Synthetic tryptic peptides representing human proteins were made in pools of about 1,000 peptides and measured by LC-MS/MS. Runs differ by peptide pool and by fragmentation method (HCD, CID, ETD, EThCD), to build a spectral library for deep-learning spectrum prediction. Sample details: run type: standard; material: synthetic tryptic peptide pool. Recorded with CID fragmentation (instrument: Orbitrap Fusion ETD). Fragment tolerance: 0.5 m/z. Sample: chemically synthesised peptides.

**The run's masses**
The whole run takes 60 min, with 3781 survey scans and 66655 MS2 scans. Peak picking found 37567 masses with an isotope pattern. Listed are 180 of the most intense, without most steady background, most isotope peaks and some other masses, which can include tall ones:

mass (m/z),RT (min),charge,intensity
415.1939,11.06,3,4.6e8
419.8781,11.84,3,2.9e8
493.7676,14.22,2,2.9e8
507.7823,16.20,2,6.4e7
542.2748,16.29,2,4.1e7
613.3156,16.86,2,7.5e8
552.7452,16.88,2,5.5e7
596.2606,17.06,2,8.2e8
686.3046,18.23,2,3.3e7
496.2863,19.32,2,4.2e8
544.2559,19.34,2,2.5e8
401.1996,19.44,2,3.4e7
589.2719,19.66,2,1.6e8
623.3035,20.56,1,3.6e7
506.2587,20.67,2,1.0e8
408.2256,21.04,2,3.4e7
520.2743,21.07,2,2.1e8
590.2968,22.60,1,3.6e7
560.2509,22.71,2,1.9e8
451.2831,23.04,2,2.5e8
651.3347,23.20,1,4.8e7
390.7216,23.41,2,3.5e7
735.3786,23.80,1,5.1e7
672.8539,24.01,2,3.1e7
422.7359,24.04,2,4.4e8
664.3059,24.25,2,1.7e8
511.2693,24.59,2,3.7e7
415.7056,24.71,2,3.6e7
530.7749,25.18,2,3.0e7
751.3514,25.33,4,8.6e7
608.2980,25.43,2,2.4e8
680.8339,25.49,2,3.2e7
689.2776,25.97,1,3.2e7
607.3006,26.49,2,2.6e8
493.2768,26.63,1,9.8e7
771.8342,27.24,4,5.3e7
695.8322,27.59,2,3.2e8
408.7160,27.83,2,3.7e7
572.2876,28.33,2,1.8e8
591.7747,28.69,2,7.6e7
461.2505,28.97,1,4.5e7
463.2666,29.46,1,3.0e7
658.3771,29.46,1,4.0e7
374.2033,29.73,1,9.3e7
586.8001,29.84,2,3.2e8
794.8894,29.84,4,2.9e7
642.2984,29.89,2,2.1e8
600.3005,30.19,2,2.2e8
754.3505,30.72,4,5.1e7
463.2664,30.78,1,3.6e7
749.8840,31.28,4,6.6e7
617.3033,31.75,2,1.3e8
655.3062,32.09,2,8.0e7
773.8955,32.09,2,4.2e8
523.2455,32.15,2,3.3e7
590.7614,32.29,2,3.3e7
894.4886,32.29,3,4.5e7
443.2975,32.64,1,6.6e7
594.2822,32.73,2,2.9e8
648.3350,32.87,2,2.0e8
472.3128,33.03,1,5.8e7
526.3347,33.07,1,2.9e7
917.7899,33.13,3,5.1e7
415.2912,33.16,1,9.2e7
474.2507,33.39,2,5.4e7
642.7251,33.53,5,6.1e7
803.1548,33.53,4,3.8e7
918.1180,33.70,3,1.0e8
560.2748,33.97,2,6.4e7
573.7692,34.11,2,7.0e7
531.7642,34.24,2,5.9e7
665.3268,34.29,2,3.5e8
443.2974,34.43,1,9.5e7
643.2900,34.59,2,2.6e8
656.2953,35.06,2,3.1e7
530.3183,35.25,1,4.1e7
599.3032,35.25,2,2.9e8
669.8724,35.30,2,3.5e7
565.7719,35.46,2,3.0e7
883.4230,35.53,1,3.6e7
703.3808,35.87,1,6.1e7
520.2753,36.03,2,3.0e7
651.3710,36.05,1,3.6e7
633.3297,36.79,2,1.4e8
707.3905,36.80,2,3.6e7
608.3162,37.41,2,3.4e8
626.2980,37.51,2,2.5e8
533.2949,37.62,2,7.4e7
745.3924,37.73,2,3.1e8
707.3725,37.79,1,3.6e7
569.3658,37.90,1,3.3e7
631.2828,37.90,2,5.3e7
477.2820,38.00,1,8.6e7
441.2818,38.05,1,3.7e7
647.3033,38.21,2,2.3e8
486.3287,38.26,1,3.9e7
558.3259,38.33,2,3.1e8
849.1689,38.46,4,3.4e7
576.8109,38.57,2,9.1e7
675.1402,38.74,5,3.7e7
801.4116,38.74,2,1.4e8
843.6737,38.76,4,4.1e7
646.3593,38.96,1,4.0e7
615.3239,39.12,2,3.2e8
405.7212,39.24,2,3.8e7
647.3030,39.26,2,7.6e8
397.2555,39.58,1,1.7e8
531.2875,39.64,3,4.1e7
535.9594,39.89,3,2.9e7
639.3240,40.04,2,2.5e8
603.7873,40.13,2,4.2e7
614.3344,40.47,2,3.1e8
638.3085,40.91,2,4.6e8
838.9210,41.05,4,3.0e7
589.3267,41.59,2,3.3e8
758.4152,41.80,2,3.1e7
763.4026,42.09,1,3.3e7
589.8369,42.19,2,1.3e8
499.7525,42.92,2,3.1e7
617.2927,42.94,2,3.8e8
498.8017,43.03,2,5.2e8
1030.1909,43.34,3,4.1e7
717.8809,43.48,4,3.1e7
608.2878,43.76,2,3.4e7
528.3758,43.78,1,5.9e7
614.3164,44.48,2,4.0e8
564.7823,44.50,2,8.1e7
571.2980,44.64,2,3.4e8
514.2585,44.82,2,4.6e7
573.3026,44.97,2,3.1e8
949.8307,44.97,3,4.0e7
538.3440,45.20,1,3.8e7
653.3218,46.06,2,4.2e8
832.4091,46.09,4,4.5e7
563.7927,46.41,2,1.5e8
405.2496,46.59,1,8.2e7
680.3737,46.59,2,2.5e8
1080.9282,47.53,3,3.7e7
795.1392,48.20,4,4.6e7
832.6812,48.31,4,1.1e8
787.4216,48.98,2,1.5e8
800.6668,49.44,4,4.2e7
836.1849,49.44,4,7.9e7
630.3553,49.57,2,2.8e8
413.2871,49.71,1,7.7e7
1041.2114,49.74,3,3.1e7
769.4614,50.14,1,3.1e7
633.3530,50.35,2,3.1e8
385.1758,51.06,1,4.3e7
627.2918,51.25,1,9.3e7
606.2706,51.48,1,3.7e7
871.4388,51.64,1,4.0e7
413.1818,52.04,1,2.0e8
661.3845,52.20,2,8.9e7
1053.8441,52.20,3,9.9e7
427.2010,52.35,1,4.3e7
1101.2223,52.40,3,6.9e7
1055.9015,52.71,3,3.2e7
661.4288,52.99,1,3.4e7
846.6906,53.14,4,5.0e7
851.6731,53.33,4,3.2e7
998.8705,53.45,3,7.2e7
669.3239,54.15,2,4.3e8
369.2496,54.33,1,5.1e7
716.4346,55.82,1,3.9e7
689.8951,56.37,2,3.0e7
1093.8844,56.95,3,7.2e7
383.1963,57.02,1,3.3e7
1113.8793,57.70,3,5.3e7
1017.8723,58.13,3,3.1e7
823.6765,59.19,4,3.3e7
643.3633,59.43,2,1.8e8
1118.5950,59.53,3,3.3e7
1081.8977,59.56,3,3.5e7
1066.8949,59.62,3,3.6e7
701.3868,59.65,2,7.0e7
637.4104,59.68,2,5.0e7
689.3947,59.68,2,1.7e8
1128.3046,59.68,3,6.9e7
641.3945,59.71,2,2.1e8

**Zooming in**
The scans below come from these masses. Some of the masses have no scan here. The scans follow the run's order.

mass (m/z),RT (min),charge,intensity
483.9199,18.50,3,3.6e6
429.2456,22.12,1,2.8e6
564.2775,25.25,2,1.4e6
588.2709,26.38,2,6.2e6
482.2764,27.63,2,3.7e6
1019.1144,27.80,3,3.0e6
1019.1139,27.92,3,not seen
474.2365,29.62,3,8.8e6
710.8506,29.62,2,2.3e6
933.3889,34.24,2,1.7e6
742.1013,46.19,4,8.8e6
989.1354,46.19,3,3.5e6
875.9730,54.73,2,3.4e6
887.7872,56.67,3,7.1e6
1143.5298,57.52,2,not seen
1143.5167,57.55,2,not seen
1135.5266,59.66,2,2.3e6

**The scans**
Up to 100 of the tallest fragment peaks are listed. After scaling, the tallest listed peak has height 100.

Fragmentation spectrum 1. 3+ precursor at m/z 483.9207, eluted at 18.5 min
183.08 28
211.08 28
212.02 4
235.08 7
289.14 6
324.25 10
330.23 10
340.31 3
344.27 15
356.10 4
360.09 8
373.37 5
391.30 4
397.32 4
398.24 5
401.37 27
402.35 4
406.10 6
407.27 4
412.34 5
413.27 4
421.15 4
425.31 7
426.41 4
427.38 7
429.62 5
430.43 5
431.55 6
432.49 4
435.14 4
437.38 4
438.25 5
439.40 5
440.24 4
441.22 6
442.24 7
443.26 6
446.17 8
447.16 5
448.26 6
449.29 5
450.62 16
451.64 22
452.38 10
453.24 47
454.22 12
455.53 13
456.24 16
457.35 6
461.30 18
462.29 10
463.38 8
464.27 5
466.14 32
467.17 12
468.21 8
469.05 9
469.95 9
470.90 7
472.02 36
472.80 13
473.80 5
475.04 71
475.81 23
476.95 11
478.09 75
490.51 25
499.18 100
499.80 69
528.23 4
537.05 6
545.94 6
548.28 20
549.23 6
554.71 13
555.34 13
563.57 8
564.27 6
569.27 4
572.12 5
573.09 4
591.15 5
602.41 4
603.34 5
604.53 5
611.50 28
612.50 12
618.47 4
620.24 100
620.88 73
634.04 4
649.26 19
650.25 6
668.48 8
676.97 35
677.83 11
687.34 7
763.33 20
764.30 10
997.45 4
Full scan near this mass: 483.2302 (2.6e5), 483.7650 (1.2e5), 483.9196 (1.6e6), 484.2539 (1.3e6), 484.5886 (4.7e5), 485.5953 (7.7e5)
Ions assigned:
289.14	y3 +GGR
360.09	y4 +A
461.30	y5 +T
548.28	y6 +S
649.26	y7 +T
763.33	y8 +N
450.62	y9 2+ +H
997.45	y10 +P
499.18	y10 2+
620.24	y12 2+ +IE
676.97	y13 2+ +L
211.08	b2 +PL
324.25	b3 +I
453.24	b4 +E
687.34	b6 +PH
344.27	b6 2+
401.37	b7 2+ +N
554.71	y11-H2O 2+
183.08	a2
451.64	b8 2+ or y13 3+
478.09	precursor-H2O 3+
454.22	b4 M+1
549.23	y6 M+1
650.25	y7 M+1
764.30	y8 M+1
First choice: PLIEPHNTSTAGGR
Confidence: confident, 99%

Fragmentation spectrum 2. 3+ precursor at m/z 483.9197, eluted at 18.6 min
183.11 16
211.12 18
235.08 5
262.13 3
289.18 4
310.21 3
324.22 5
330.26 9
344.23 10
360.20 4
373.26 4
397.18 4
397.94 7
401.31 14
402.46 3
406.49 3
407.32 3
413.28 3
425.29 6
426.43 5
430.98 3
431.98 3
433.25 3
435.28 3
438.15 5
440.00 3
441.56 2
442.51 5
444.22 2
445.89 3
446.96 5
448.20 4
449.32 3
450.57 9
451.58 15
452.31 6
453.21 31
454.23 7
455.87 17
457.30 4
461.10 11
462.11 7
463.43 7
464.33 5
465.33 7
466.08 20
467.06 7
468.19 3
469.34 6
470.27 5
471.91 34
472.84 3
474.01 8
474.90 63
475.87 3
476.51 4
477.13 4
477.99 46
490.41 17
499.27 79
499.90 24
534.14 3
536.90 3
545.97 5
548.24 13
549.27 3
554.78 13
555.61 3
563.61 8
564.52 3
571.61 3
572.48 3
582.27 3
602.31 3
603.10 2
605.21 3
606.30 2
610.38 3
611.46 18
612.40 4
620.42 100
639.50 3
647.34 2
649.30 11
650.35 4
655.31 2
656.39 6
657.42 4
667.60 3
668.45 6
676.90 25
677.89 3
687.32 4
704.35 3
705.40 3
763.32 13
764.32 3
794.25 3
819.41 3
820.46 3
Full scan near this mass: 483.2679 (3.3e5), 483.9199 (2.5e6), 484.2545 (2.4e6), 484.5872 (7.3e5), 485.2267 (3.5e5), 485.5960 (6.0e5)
The same precursor as scan 1 and at about the same time. The peaks in common include scan 1's y5, y6, y7, y8, y9 2+, y10 2+, y12 2+ and y13 2+.
Ions assigned:
289.18	y3 +GGR
360.20	y4 +A
461.10	y5 +T
548.24	y6 +S
649.30	y7 +T
763.32	y8 +N
450.57	y9 2+ +H
499.27	y10 2+ +P
563.61	y11 2+ +E
620.42	y12 2+ +I
676.90	y13 2+ +L
211.12	b2 +PL
324.22	b3 +I
453.21	b4 +E
687.32	b6 +PH
344.23	b6 2+
401.31	b7 2+ +N
490.41	y10-H2O 2+
554.78	y11-H2O 2+
611.46	y12-H2O 2+
183.11	a2
451.58	b8 2+ or y13 3+
477.99	precursor-H2O 3+
454.23	b4 M+1
549.27	y6 M+1
650.35	y7 M+1
764.32	y8 M+1
First choice: PLIEPHNTSTAGGR
Confidence: confident, 99%

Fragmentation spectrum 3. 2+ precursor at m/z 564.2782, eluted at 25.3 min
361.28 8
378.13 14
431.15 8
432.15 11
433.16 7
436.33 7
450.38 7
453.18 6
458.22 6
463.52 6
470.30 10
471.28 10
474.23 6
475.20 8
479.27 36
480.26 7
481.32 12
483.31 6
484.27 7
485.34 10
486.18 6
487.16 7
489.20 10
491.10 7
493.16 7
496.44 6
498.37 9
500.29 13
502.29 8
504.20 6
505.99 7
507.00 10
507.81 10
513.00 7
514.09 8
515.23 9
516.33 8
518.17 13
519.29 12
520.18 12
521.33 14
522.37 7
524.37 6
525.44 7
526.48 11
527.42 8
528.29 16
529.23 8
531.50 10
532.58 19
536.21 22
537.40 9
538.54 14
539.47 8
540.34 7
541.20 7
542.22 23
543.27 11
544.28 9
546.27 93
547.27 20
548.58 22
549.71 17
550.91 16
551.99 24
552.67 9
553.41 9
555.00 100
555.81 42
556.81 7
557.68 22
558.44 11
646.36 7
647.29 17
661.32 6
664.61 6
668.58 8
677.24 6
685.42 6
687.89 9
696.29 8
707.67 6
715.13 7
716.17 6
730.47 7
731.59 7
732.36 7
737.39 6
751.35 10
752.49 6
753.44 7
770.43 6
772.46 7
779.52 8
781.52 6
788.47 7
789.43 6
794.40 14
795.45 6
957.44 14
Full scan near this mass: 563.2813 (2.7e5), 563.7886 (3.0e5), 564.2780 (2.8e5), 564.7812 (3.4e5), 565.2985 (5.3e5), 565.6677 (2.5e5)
Ions assigned:
361.28	y3 +EGR
432.15	y4 +A
647.29	y6 +SQ
794.40	y7 +F
957.44	y8 +Y
479.27	y8 2+
481.32	b4
696.29	b6 +SQ
555.00	precursor-H2O 2+
795.45	y7 M+1
First choice: AVYFSQAEGR
Confidence: confident, 99%

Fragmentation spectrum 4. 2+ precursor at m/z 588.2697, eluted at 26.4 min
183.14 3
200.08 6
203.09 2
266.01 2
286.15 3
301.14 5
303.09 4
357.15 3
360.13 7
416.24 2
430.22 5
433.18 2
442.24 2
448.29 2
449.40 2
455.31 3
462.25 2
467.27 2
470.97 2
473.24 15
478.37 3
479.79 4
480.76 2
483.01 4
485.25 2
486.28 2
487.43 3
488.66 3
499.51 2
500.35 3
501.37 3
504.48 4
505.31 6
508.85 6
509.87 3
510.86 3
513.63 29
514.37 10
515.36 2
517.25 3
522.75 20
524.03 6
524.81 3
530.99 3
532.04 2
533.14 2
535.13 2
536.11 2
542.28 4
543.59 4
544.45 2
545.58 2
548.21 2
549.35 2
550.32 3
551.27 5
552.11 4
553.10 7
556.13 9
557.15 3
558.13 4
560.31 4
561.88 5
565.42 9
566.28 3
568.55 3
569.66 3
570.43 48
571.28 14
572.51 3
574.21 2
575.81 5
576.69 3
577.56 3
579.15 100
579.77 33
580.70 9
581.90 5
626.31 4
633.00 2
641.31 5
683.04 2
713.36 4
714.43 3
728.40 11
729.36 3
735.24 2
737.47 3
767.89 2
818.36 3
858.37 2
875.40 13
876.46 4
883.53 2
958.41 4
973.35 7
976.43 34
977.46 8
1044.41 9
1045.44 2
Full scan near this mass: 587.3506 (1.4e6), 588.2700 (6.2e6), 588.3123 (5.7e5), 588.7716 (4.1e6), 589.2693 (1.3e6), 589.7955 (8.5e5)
Ions assigned:
203.09	y2 +AL
641.31	y6
728.40	y7 +S
875.40	y8 +F
976.43	y9 +T
200.08	b2 +AQ
301.14	b3 +T
729.36	b7
858.37	b8 +E
973.35	b9 +D
1044.41	b10 +A
522.75	b10 2+
958.41	y9-H2O
183.14	b2-NH3
517.25	b5-H2O
574.21	b6-H2O
579.15	precursor-H2O 2+
876.46	y8 M+1
977.46	y9 M+1
1045.44	b10 M+1
First choice: AQTFSGHEDAL
Confidence: confident, 99%

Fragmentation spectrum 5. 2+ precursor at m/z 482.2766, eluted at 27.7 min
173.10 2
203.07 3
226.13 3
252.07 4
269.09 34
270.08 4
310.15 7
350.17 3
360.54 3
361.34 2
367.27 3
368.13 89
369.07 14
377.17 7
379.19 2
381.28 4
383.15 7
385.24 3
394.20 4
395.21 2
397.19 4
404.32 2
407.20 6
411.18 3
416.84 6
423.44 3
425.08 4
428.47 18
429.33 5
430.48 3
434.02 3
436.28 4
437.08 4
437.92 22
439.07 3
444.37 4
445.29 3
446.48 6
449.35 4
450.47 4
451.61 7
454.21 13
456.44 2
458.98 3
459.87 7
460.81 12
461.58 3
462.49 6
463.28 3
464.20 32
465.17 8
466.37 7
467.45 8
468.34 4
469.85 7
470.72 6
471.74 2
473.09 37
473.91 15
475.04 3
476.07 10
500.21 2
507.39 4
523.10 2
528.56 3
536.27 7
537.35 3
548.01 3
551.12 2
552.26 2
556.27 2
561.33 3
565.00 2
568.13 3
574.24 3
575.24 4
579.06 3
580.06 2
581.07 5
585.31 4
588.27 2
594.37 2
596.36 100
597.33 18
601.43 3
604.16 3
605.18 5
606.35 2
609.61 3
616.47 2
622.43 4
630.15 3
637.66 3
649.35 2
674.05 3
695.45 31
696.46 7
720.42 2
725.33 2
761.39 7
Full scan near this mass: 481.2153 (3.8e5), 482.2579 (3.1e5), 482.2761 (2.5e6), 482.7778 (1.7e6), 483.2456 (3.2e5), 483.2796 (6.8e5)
Ions assigned:
203.07	y2 +LA
428.47	y4 +PK
596.36	y6 +PA
695.45	y7 +V
269.09	b2 +MH
368.13	b3 +V
536.27	b5 +PA
761.39	b7 +PK
437.92	b8 2+ +L
350.17	b3-H2O
473.09	precursor-H2O 2+
369.07	b3 M+1
429.33	y4 M+1
537.35	b5 M+1
597.33	y6 M+1
696.46	y7 M+1
First choice: MHVPAPKLA
Confidence: confident, 99%

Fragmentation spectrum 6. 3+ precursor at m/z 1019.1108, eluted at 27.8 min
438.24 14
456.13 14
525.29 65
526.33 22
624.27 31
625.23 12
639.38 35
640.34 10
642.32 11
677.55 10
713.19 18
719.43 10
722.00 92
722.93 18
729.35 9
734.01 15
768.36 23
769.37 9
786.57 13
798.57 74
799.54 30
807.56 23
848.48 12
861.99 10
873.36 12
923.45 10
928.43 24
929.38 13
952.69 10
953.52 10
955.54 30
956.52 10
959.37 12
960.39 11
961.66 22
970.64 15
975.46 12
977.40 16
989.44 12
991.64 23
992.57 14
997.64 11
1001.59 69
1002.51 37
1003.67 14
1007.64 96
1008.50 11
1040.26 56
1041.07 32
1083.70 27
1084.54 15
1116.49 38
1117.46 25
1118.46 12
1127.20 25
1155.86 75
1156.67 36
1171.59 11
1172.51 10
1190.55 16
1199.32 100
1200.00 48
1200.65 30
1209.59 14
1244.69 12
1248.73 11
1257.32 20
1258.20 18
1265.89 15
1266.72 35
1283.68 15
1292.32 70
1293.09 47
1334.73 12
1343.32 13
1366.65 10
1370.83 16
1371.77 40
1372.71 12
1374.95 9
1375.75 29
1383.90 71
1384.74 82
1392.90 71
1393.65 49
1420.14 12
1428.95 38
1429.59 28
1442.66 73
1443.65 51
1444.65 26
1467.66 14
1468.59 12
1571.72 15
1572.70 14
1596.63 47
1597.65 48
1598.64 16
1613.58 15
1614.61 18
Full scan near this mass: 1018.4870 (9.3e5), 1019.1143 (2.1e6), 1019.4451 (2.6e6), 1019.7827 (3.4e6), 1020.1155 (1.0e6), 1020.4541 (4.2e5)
Ions assigned:
525.29	y5
639.38	y6 +N
768.36	y7 +E
928.43	y8 +C(+57.02)
1116.49	y10 +TS
1244.69	y11 +Q
1442.66	y13 +PT
1571.72	y14 +E
786.57	y14 2+
991.64	y17 2+ +HC(+57.02)I
1040.26	y18 2+ +P
1083.70	y19 2+ +S
1127.20	y20 2+ +S
1155.86	y21 2+ +G
1199.32	y22 2+ +S
1292.32	y23 2+ +W
1428.95	y26 2+ +DGT
977.40	b10
1613.58	b15
807.56	b15 2+
970.64	b18 2+ +PTQ
1343.32	b25 2+
1392.90	b26 2+ +V
456.13	b5-NH3
873.36	b9-NH3
959.37	b10-H2O
1200.00	b22-H2O 2+
526.33	y5 M+1
640.34	y6 M+1
769.37	y7 M+1
929.38	y8 M+1
1117.46	y10 M+1
1443.65	y13 M+1
1572.70	y14 M+1
1614.61	b15 M+1
First choice: QADGTWSGSSPHC(+57.02)IEPTQTSC(+57.02)ENPGVPR
Confidence: confident, 99%

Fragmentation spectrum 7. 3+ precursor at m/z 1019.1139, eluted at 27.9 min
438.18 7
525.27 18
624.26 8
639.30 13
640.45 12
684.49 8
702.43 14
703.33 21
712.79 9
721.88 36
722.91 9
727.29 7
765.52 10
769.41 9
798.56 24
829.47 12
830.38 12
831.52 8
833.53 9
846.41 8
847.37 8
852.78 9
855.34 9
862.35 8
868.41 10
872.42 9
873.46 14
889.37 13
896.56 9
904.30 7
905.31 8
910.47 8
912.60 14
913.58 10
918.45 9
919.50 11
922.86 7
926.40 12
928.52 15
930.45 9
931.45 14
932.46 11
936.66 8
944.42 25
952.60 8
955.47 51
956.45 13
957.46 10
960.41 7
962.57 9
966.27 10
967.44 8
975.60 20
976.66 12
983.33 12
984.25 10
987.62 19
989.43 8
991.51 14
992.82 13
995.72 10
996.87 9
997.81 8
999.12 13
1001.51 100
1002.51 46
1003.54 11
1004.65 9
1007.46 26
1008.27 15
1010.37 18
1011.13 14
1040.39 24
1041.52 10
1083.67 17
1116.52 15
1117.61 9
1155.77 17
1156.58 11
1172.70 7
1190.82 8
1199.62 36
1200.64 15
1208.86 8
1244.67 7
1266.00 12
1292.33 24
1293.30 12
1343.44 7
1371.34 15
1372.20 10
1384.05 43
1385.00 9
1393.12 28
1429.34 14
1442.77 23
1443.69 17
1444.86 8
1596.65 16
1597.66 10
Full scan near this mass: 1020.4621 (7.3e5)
The same precursor as scan 6 and at about the same time. Shared peaks include scan 6's y8, y10, y11, y13, y17 2+, y19 2+, y21 2+ and y23 2+.
Ions assigned:
525.27	y5
639.30	y6 +N
928.52	y8 +C(+57.02)E
1116.52	y10 +TS
1244.67	y11 +Q
1442.77	y13 +PT
721.88	y13 2+
922.86	y16 2+ +C(+57.02)IE
991.51	y17 2+ +H
1083.67	y19 2+ +SP
1155.77	y21 2+ +GS
1292.33	y23 2+ +WS
1208.86	b22 2+
1266.00	b23 2+ +N
910.47	y8-H2O
872.42	b9-H2O
960.41	b10-NH3
862.35	a9
1371.34	y25 2+ or b13
1384.05	b26-H2O 2+ or b26-NH3 2+
1117.61	y10 M+1
1443.69	y13 M+1
First choice: QADGTWSGSSPHC(+57.02)IEPTQTSC(+57.02)ENPGVPR
Confidence: confident, 99%

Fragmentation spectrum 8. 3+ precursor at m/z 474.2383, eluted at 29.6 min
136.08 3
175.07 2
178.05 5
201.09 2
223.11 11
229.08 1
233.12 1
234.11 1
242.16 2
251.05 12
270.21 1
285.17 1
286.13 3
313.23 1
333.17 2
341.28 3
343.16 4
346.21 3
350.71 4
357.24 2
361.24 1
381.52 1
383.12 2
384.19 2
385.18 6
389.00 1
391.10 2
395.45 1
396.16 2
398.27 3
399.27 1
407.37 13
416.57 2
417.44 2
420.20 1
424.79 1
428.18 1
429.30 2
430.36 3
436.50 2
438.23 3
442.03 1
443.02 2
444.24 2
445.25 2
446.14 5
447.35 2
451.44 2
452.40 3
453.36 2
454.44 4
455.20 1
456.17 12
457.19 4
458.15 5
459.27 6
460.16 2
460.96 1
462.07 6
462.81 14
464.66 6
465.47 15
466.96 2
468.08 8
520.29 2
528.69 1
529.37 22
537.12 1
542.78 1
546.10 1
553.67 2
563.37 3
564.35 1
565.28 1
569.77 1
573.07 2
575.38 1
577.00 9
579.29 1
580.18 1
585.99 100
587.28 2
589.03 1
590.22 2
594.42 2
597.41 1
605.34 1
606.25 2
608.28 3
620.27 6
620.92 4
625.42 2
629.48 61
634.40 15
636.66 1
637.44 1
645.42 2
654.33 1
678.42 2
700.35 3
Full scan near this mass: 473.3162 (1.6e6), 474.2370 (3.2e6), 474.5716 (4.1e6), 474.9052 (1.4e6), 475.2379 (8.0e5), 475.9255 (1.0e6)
Ions assigned:
563.37	y5
700.35	y6 +H
350.71	y6 2+
407.37	y7 2+ +I
529.37	y9 2+ +DE
585.99	y10 2+ +L
629.48	y11 2+ +S
251.05	b2 +YS
608.28	b5 +LDE
462.81	y8-H2O 2+
577.00	y10-H2O 2+
346.21	b3-H2O
223.11	a2
564.35	y5 M+1
First choice: YSLDEIHTEVSK
Confidence: confident, 99%

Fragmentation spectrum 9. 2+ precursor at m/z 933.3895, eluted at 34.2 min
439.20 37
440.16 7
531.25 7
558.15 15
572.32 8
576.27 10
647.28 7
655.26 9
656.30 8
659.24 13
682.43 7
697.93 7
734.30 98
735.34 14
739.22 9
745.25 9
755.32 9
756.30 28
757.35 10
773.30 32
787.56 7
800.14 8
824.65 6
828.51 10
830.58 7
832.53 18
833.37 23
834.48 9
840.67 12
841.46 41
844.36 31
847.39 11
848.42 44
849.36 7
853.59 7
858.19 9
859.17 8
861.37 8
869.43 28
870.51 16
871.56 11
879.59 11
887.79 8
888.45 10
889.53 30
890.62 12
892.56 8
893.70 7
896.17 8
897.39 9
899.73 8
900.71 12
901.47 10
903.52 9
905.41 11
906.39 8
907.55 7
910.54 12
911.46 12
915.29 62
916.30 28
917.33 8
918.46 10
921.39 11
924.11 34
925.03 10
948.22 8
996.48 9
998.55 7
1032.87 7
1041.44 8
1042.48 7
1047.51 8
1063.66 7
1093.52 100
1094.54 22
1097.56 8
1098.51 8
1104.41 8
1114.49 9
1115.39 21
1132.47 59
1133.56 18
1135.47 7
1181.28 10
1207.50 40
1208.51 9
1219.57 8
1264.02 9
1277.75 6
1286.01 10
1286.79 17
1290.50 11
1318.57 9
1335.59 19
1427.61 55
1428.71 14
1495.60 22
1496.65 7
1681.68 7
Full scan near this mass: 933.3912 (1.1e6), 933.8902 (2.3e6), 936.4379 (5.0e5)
Ions assigned:
439.20	y3 +PYC(+57.02)
576.27	y4 +H
647.28	y5 +A
734.30	y6 +S
833.37	y7 +V
996.48	y8 +Y
1093.52	y9 +P
1207.50	y10 +N
1335.59	y11 +Q
1495.60	y12 +C(+57.02)
1681.68	y13 +W
841.46	y13 2+
531.25	b4
659.24	b5 +Q
773.30	b6 +N
1132.47	b9 +PYV
1219.57	b10 +S
1290.50	b11 +A
1427.61	b12 +H
844.36	b14 2+ +PY
558.15	y4-H2O
1318.57	y11-NH3
755.32	b6-H2O
756.30	b6-NH3
1114.49	b9-H2O
1115.39	b9-NH3
745.25	a6
924.11	precursor-H2O 2+
440.16	y3 M+1
735.34	y6 M+1
757.35	b6-NH3 M+1
834.48	y7 M+1
1094.54	y9 M+1
1133.56	b9 M+1
1208.51	y10 M+1
1428.71	b12 M+1
First choice: SPWC(+57.02)QNPYVSAHPYC(+57.02)
Confidence: confident, 99%

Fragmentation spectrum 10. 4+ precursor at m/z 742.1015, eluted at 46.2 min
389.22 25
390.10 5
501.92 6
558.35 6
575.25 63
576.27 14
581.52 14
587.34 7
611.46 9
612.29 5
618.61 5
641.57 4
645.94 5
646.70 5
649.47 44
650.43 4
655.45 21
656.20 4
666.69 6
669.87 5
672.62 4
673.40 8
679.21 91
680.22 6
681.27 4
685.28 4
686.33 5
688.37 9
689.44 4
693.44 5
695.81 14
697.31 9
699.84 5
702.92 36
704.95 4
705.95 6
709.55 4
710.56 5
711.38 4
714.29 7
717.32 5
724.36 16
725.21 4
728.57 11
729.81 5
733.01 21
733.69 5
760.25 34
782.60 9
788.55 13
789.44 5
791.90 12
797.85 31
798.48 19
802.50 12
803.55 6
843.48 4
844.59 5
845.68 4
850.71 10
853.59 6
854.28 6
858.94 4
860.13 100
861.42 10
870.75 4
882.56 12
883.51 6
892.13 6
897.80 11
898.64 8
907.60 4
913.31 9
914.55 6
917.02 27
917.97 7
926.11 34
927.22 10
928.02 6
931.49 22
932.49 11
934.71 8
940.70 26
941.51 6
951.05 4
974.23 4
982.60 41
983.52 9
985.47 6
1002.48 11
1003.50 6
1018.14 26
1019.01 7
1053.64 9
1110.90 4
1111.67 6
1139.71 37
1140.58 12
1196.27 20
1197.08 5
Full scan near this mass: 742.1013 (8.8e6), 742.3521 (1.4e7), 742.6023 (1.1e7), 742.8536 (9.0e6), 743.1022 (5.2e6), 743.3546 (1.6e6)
Ions assigned:
389.22	y3 +NQK
575.25	y4 +W
688.37	y5 +I
931.49	y8 +ADG
1002.48	y9 +A
860.13	y15 2+
802.50	b15 2+
882.56	b16 2+ +C(+57.02)
926.11	b17 2+ +S
982.60	b18 2+ +L
655.45	b18 3+
1018.14	b19 2+ +A
679.21	b19 3+
1053.64	b20 2+ +A
702.92	b20 3+
1139.71	b22 2+ +DG
760.25	b22 3+
1196.27	b23 2+ +I
797.85	b23 3+
940.70	b26 3+ +WNQ
390.10	y3 M+1
576.27	y4 M+1
689.44	y5 M+1
932.49	y8 M+1
1003.50	y9 M+1
First choice: GGSQEHGLC(+57.02)AHLWGLC(+57.02)SLAADGIWNQK
Confidence: confident, 99%

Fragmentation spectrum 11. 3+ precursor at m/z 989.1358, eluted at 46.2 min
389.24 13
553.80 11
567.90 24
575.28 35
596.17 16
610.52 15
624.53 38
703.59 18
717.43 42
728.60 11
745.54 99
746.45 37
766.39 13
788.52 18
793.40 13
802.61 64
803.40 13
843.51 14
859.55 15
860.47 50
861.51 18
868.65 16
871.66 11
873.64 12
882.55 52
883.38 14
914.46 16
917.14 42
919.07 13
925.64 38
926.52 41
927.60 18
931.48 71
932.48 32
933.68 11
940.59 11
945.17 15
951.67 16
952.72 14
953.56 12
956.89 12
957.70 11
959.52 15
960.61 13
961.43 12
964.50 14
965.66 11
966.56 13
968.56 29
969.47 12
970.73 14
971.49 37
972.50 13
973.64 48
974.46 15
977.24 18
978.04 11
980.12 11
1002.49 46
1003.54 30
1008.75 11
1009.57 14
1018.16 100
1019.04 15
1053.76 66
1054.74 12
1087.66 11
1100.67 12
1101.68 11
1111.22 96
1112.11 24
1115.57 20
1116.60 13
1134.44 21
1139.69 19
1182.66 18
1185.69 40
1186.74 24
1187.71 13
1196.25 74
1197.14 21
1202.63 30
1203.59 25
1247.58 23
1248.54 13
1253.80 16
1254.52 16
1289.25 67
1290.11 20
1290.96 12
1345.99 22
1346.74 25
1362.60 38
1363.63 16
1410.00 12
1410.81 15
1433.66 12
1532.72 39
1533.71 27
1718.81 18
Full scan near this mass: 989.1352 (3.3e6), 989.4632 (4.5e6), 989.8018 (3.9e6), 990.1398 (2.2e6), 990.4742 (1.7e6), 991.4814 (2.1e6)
The same neutral mass as scan 10, at another charge and at about the same time. Shared peaks include scan 10's b19 2+, b20 2+, b22 2+, b23 2+, y3, y4, y8 and y9.
Ions assigned:
389.24	y3 +NQK
575.28	y4 +W
745.54	y6 +GI
860.47	y7 +D
931.48	y8 +A
1002.49	y9 +A
1115.57	y10 +L
1202.63	y11 +S
1362.60	y12 +C(+57.02)
1532.72	y14 +GL
1718.81	y15 +W
1100.67	y19 2+
1185.69	y21 2+ +GL
596.17	b6
766.39	b8 +GL
1134.44	b11 +C(+57.02)AH
567.90	b11 2+
1247.58	b12 +L
624.53	b12 2+
1433.66	b13 +W
717.43	b13 2+
802.61	b15 2+ +GL
882.55	b16 2+ +C(+57.02)
1018.16	b19 2+ +SLA
1053.76	b20 2+ +A
1111.22	b21 2+ +D
1139.69	b22 2+ +G
1196.25	b23 2+ +I
1289.25	b24 2+ +W
914.46	y8-NH3
793.40	b15-H2O 2+
973.64	b18-H2O 2+
746.45	y6 M+1
861.51	y7 M+1
932.48	y8 M+1
1003.54	y9 M+1
1116.60	y10 M+1
1203.59	y11 M+1
1248.54	b12 M+1
1363.63	y12 M+1
1533.71	y14 M+1
First choice: GGSQEHGLC(+57.02)AHLWGLC(+57.02)SLAADGIWNQK
Confidence: confident, 99%

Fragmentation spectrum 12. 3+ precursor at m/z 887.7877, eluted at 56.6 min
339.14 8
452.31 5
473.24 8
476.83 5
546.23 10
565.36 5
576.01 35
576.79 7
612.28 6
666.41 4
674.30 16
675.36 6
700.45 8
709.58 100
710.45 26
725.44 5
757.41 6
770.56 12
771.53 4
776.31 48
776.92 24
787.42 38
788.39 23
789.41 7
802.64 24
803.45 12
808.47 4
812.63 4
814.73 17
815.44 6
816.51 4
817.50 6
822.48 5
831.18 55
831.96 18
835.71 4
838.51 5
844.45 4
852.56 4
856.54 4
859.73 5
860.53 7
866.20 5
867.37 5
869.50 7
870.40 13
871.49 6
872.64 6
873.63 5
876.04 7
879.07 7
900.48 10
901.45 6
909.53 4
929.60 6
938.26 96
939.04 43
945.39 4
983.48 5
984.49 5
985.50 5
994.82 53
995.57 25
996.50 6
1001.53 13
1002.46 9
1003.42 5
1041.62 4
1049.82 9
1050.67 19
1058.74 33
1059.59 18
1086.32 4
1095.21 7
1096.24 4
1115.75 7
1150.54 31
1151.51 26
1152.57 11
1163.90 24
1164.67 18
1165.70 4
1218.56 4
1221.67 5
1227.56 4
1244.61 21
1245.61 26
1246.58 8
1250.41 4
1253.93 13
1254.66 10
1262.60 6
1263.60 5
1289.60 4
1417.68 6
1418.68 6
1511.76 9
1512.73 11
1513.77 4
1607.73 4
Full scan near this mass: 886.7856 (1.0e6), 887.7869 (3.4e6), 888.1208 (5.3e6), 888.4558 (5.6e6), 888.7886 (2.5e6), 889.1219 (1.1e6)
Ions assigned:
473.24	y4
815.44	y7 +NID
1150.54	y10 +PTH
576.01	y10 2+
1417.68	y13 +PGI
709.58	y13 2+
802.64	y14 2+ +W
831.18	y15 2+ +G
938.26	y17 2+ +LT
994.82	y18 2+ +I
1058.74	y19 2+ +Q
1163.90	y21 2+ +PI
776.31	y21 3+
814.73	y22 3+ +D
546.23	b5
674.30	b6 +Q
787.42	b7 +I
900.48	b8 +L
1001.53	b9 +T
1244.61	b11 +GW
1511.76	b14 +PGI
1095.21	b20 2+
1253.93	b23 2+ +AFV
1245.61	y11-H2O
983.48	b9-H2O
1227.56	b11-NH3
675.36	b6 M+1
788.39	b7 M+1
816.51	y7 M+1
901.45	b8 M+1
1002.46	b9 M+1
1151.51	y10 M+1
1418.68	y13 M+1
First choice: YGDPIQILTGWPGIPTHNIDAFVH
Confidence: confident, 99%

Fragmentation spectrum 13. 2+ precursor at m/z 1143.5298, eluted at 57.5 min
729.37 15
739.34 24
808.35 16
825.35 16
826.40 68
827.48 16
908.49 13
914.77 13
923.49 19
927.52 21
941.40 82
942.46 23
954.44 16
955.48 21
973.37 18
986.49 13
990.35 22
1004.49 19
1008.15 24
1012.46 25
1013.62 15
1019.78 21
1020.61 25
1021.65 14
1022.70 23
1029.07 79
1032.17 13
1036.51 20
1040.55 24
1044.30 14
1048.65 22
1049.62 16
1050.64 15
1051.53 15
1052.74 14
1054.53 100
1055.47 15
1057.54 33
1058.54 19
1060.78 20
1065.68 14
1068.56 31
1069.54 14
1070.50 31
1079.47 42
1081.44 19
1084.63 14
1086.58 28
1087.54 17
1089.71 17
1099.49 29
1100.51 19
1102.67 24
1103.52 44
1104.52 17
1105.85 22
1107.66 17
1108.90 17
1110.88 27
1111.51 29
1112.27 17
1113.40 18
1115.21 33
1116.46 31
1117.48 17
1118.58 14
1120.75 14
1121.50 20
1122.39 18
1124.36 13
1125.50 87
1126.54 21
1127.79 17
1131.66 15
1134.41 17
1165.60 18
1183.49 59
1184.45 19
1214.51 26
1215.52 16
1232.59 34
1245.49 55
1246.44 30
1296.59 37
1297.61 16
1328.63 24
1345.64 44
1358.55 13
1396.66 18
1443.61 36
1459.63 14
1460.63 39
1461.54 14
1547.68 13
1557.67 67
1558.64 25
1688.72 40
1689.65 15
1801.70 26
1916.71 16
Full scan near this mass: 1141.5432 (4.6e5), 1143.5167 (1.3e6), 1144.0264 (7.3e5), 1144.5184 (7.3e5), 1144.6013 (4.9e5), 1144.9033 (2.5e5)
Ions assigned:
739.34	y8
826.40	y9 +S
941.40	y10 +D
1054.53	y11 +L
1183.49	y12 +E
1296.59	y13 +L
1443.61	y14 +M(+15.99)
1557.67	y15 +N
1688.72	y16 +M
1801.70	y17 +L
1916.71	y18 +D
1079.47	y20 2+ +LQ
1115.21	y21 2+ +A
729.37	b7
990.35	b9 +NM(+15.99)
1103.52	b10 +L
1232.59	b11 +E
1345.64	b12 +L
1460.63	b13 +D
1547.68	b14 +S
1029.07	b19 2+
1057.54	b20 2+ +G
808.35	y9-H2O
825.35	b8-H2O
973.37	b9-NH3
1086.58	b10-NH3
1214.51	b11-H2O
1328.63	b12-NH3
827.48	y9 M+1
942.46	y10 M+1
1055.47	y11 M+1
1087.54	b10-NH3 M+1
1104.52	b10 M+1
1184.45	y12 M+1
1297.61	y13 M+1
1461.54	b13 M+1
1558.64	y15 M+1
1689.65	y16 M+1
First choice: GALQDLMNM(+15.99)LELDSSGHLDGPG
Confidence: probable, 90%

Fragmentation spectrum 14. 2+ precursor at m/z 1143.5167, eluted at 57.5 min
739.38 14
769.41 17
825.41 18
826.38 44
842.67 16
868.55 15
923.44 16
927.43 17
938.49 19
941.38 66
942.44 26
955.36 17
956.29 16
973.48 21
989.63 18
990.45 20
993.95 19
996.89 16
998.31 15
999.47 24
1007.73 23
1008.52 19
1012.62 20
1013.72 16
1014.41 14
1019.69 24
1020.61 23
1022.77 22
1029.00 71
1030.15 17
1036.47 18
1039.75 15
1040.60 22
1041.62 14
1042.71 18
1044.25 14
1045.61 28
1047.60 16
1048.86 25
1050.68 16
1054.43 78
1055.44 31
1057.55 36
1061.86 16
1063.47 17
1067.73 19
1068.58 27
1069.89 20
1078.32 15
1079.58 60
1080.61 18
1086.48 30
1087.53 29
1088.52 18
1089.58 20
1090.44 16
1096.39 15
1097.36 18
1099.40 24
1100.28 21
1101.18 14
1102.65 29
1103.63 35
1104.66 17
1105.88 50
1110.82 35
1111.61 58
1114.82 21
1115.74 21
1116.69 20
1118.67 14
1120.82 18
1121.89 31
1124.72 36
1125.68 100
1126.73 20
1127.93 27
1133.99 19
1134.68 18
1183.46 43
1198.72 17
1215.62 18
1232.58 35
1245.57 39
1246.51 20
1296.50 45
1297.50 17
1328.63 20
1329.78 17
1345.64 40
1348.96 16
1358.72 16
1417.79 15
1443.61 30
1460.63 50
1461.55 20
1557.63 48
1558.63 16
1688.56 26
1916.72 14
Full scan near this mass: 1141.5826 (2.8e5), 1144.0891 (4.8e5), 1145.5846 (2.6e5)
Same precursor as scan 13 and at about the same time. The peaks in common include that scan's y11, y12, y13, y14, y15, y16, y18 and y20 2+.
Ions assigned:
739.38	y8
826.38	y9 +S
941.38	y10 +D
1054.43	y11 +L
1183.46	y12 +E
1296.50	y13 +L
1443.61	y14 +M(+15.99)
1557.63	y15 +N
1688.56	y16 +M
1916.72	y18 +DL
1079.58	y20 2+ +LQ
990.45	b9
1103.63	b10 +L
1232.58	b11 +E
1345.64	b12 +L
1460.63	b13 +D
1029.00	b19 2+
1057.55	b20 2+ +G
1036.47	y11-H2O
825.41	b8-H2O
973.48	b9-NH3
1086.48	b10-NH3
1328.63	b12-NH3
1134.68	precursor-H2O 2+
942.44	y10 M+1
1055.44	y11 M+1
1104.66	b10 M+1
1297.50	y13 M+1
1329.78	b12-NH3 M+1
1461.55	b13 M+1
1558.63	y15 M+1
First choice: GALQDLMNM(+15.99)LELDSSGHLDGPG
Confidence: probable, 85%
Other contenders: GALQDLM(+15.99)NMLELDSSGHLDGPG - unlikely, 5%

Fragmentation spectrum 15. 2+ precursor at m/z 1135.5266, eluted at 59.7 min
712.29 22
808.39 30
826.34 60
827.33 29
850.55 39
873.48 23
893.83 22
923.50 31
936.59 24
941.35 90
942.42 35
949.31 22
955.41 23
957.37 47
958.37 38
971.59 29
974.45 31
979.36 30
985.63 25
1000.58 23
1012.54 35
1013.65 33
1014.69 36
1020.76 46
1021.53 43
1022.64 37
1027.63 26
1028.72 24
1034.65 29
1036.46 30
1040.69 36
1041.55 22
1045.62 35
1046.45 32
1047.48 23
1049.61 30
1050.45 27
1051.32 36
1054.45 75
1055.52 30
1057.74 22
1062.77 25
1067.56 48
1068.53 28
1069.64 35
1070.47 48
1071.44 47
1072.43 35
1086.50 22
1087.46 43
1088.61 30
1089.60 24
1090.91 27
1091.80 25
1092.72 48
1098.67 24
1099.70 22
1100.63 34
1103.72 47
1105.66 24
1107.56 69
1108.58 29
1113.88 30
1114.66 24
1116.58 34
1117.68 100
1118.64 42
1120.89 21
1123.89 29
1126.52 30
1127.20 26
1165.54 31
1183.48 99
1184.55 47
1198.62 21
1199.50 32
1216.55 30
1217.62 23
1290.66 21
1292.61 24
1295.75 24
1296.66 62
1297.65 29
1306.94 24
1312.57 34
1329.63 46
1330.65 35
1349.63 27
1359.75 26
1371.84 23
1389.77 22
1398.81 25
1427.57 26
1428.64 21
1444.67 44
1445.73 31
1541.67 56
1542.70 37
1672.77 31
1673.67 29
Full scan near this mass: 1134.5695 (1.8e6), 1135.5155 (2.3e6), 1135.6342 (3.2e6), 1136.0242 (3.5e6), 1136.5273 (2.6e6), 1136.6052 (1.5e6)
Compared with scan 14, the neutral mass is about 15.98 Da lighter. Recurring here: scan 14's y9, y10, y11, y12 and y13. Moved by the same mass: scan 14's b9 to 974.45, b10 to 1087.46, b11 to 1216.55, b12 to 1329.63, b13 to 1444.67.
Ions assigned:
826.34	y9
941.35	y10 +D
1054.45	y11 +L
1183.48	y12 +E
1296.66	y13 +L
1427.57	y14 +M
1541.67	y15 +N
1672.77	y16 +M
974.45	b9
1087.46	b10 +L
1216.55	b11 +E
1329.63	b12 +L
1444.67	b13 +D
712.29	b7-NH3
957.37	b9-NH3
1070.47	b10-NH3
1198.62	b11-H2O
1126.52	precursor-H2O 2+
827.33	y9 M+1
942.42	y10 M+1
1055.52	y11 M+1
1088.61	b10 M+1
1184.55	y12 M+1
1217.62	b11 M+1
1297.65	y13 M+1
1330.65	b12 M+1
1428.64	y14 M+1
1445.73	b13 M+1
1542.70	y15 M+1
1673.67	y16 M+1
First choice: GALQDLMNMLELDSSGHLDGPG
Confidence: confident, 99%

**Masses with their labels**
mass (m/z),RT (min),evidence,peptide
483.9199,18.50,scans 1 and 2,PLIEPHNTSTAGGR
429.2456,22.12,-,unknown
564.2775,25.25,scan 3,AVYFSQAEGR
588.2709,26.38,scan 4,AQTFSGHEDAL
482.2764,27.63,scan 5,MHVPAPKLA
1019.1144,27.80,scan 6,QADGTWSGSSPHC(+57.02)IEPTQTSC(+57.02)ENPGVPR
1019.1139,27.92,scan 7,QADGTWSGSSPHC(+57.02)IEPTQTSC(+57.02)ENPGVPR
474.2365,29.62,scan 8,YSLDEIHTEVSK
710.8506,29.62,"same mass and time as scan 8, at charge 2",YSLDEIHTEVSK
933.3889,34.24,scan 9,SPWC(+57.02)QNPYVSAHPYC(+57.02)
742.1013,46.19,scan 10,GGSQEHGLC(+57.02)AHLWGLC(+57.02)SLAADGIWNQK
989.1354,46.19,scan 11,GGSQEHGLC(+57.02)AHLWGLC(+57.02)SLAADGIWNQK
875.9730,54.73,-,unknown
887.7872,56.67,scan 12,YGDPIQILTGWPGIPTHNIDAFVH
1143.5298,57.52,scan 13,GALQDLMNM(+15.99)LELDSSGHLDGPG
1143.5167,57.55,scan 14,GALQDLMNM(+15.99)LELDSSGHLDGPG (site uncertain)
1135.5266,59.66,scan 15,GALQDLMNMLELDSSGHLDGPG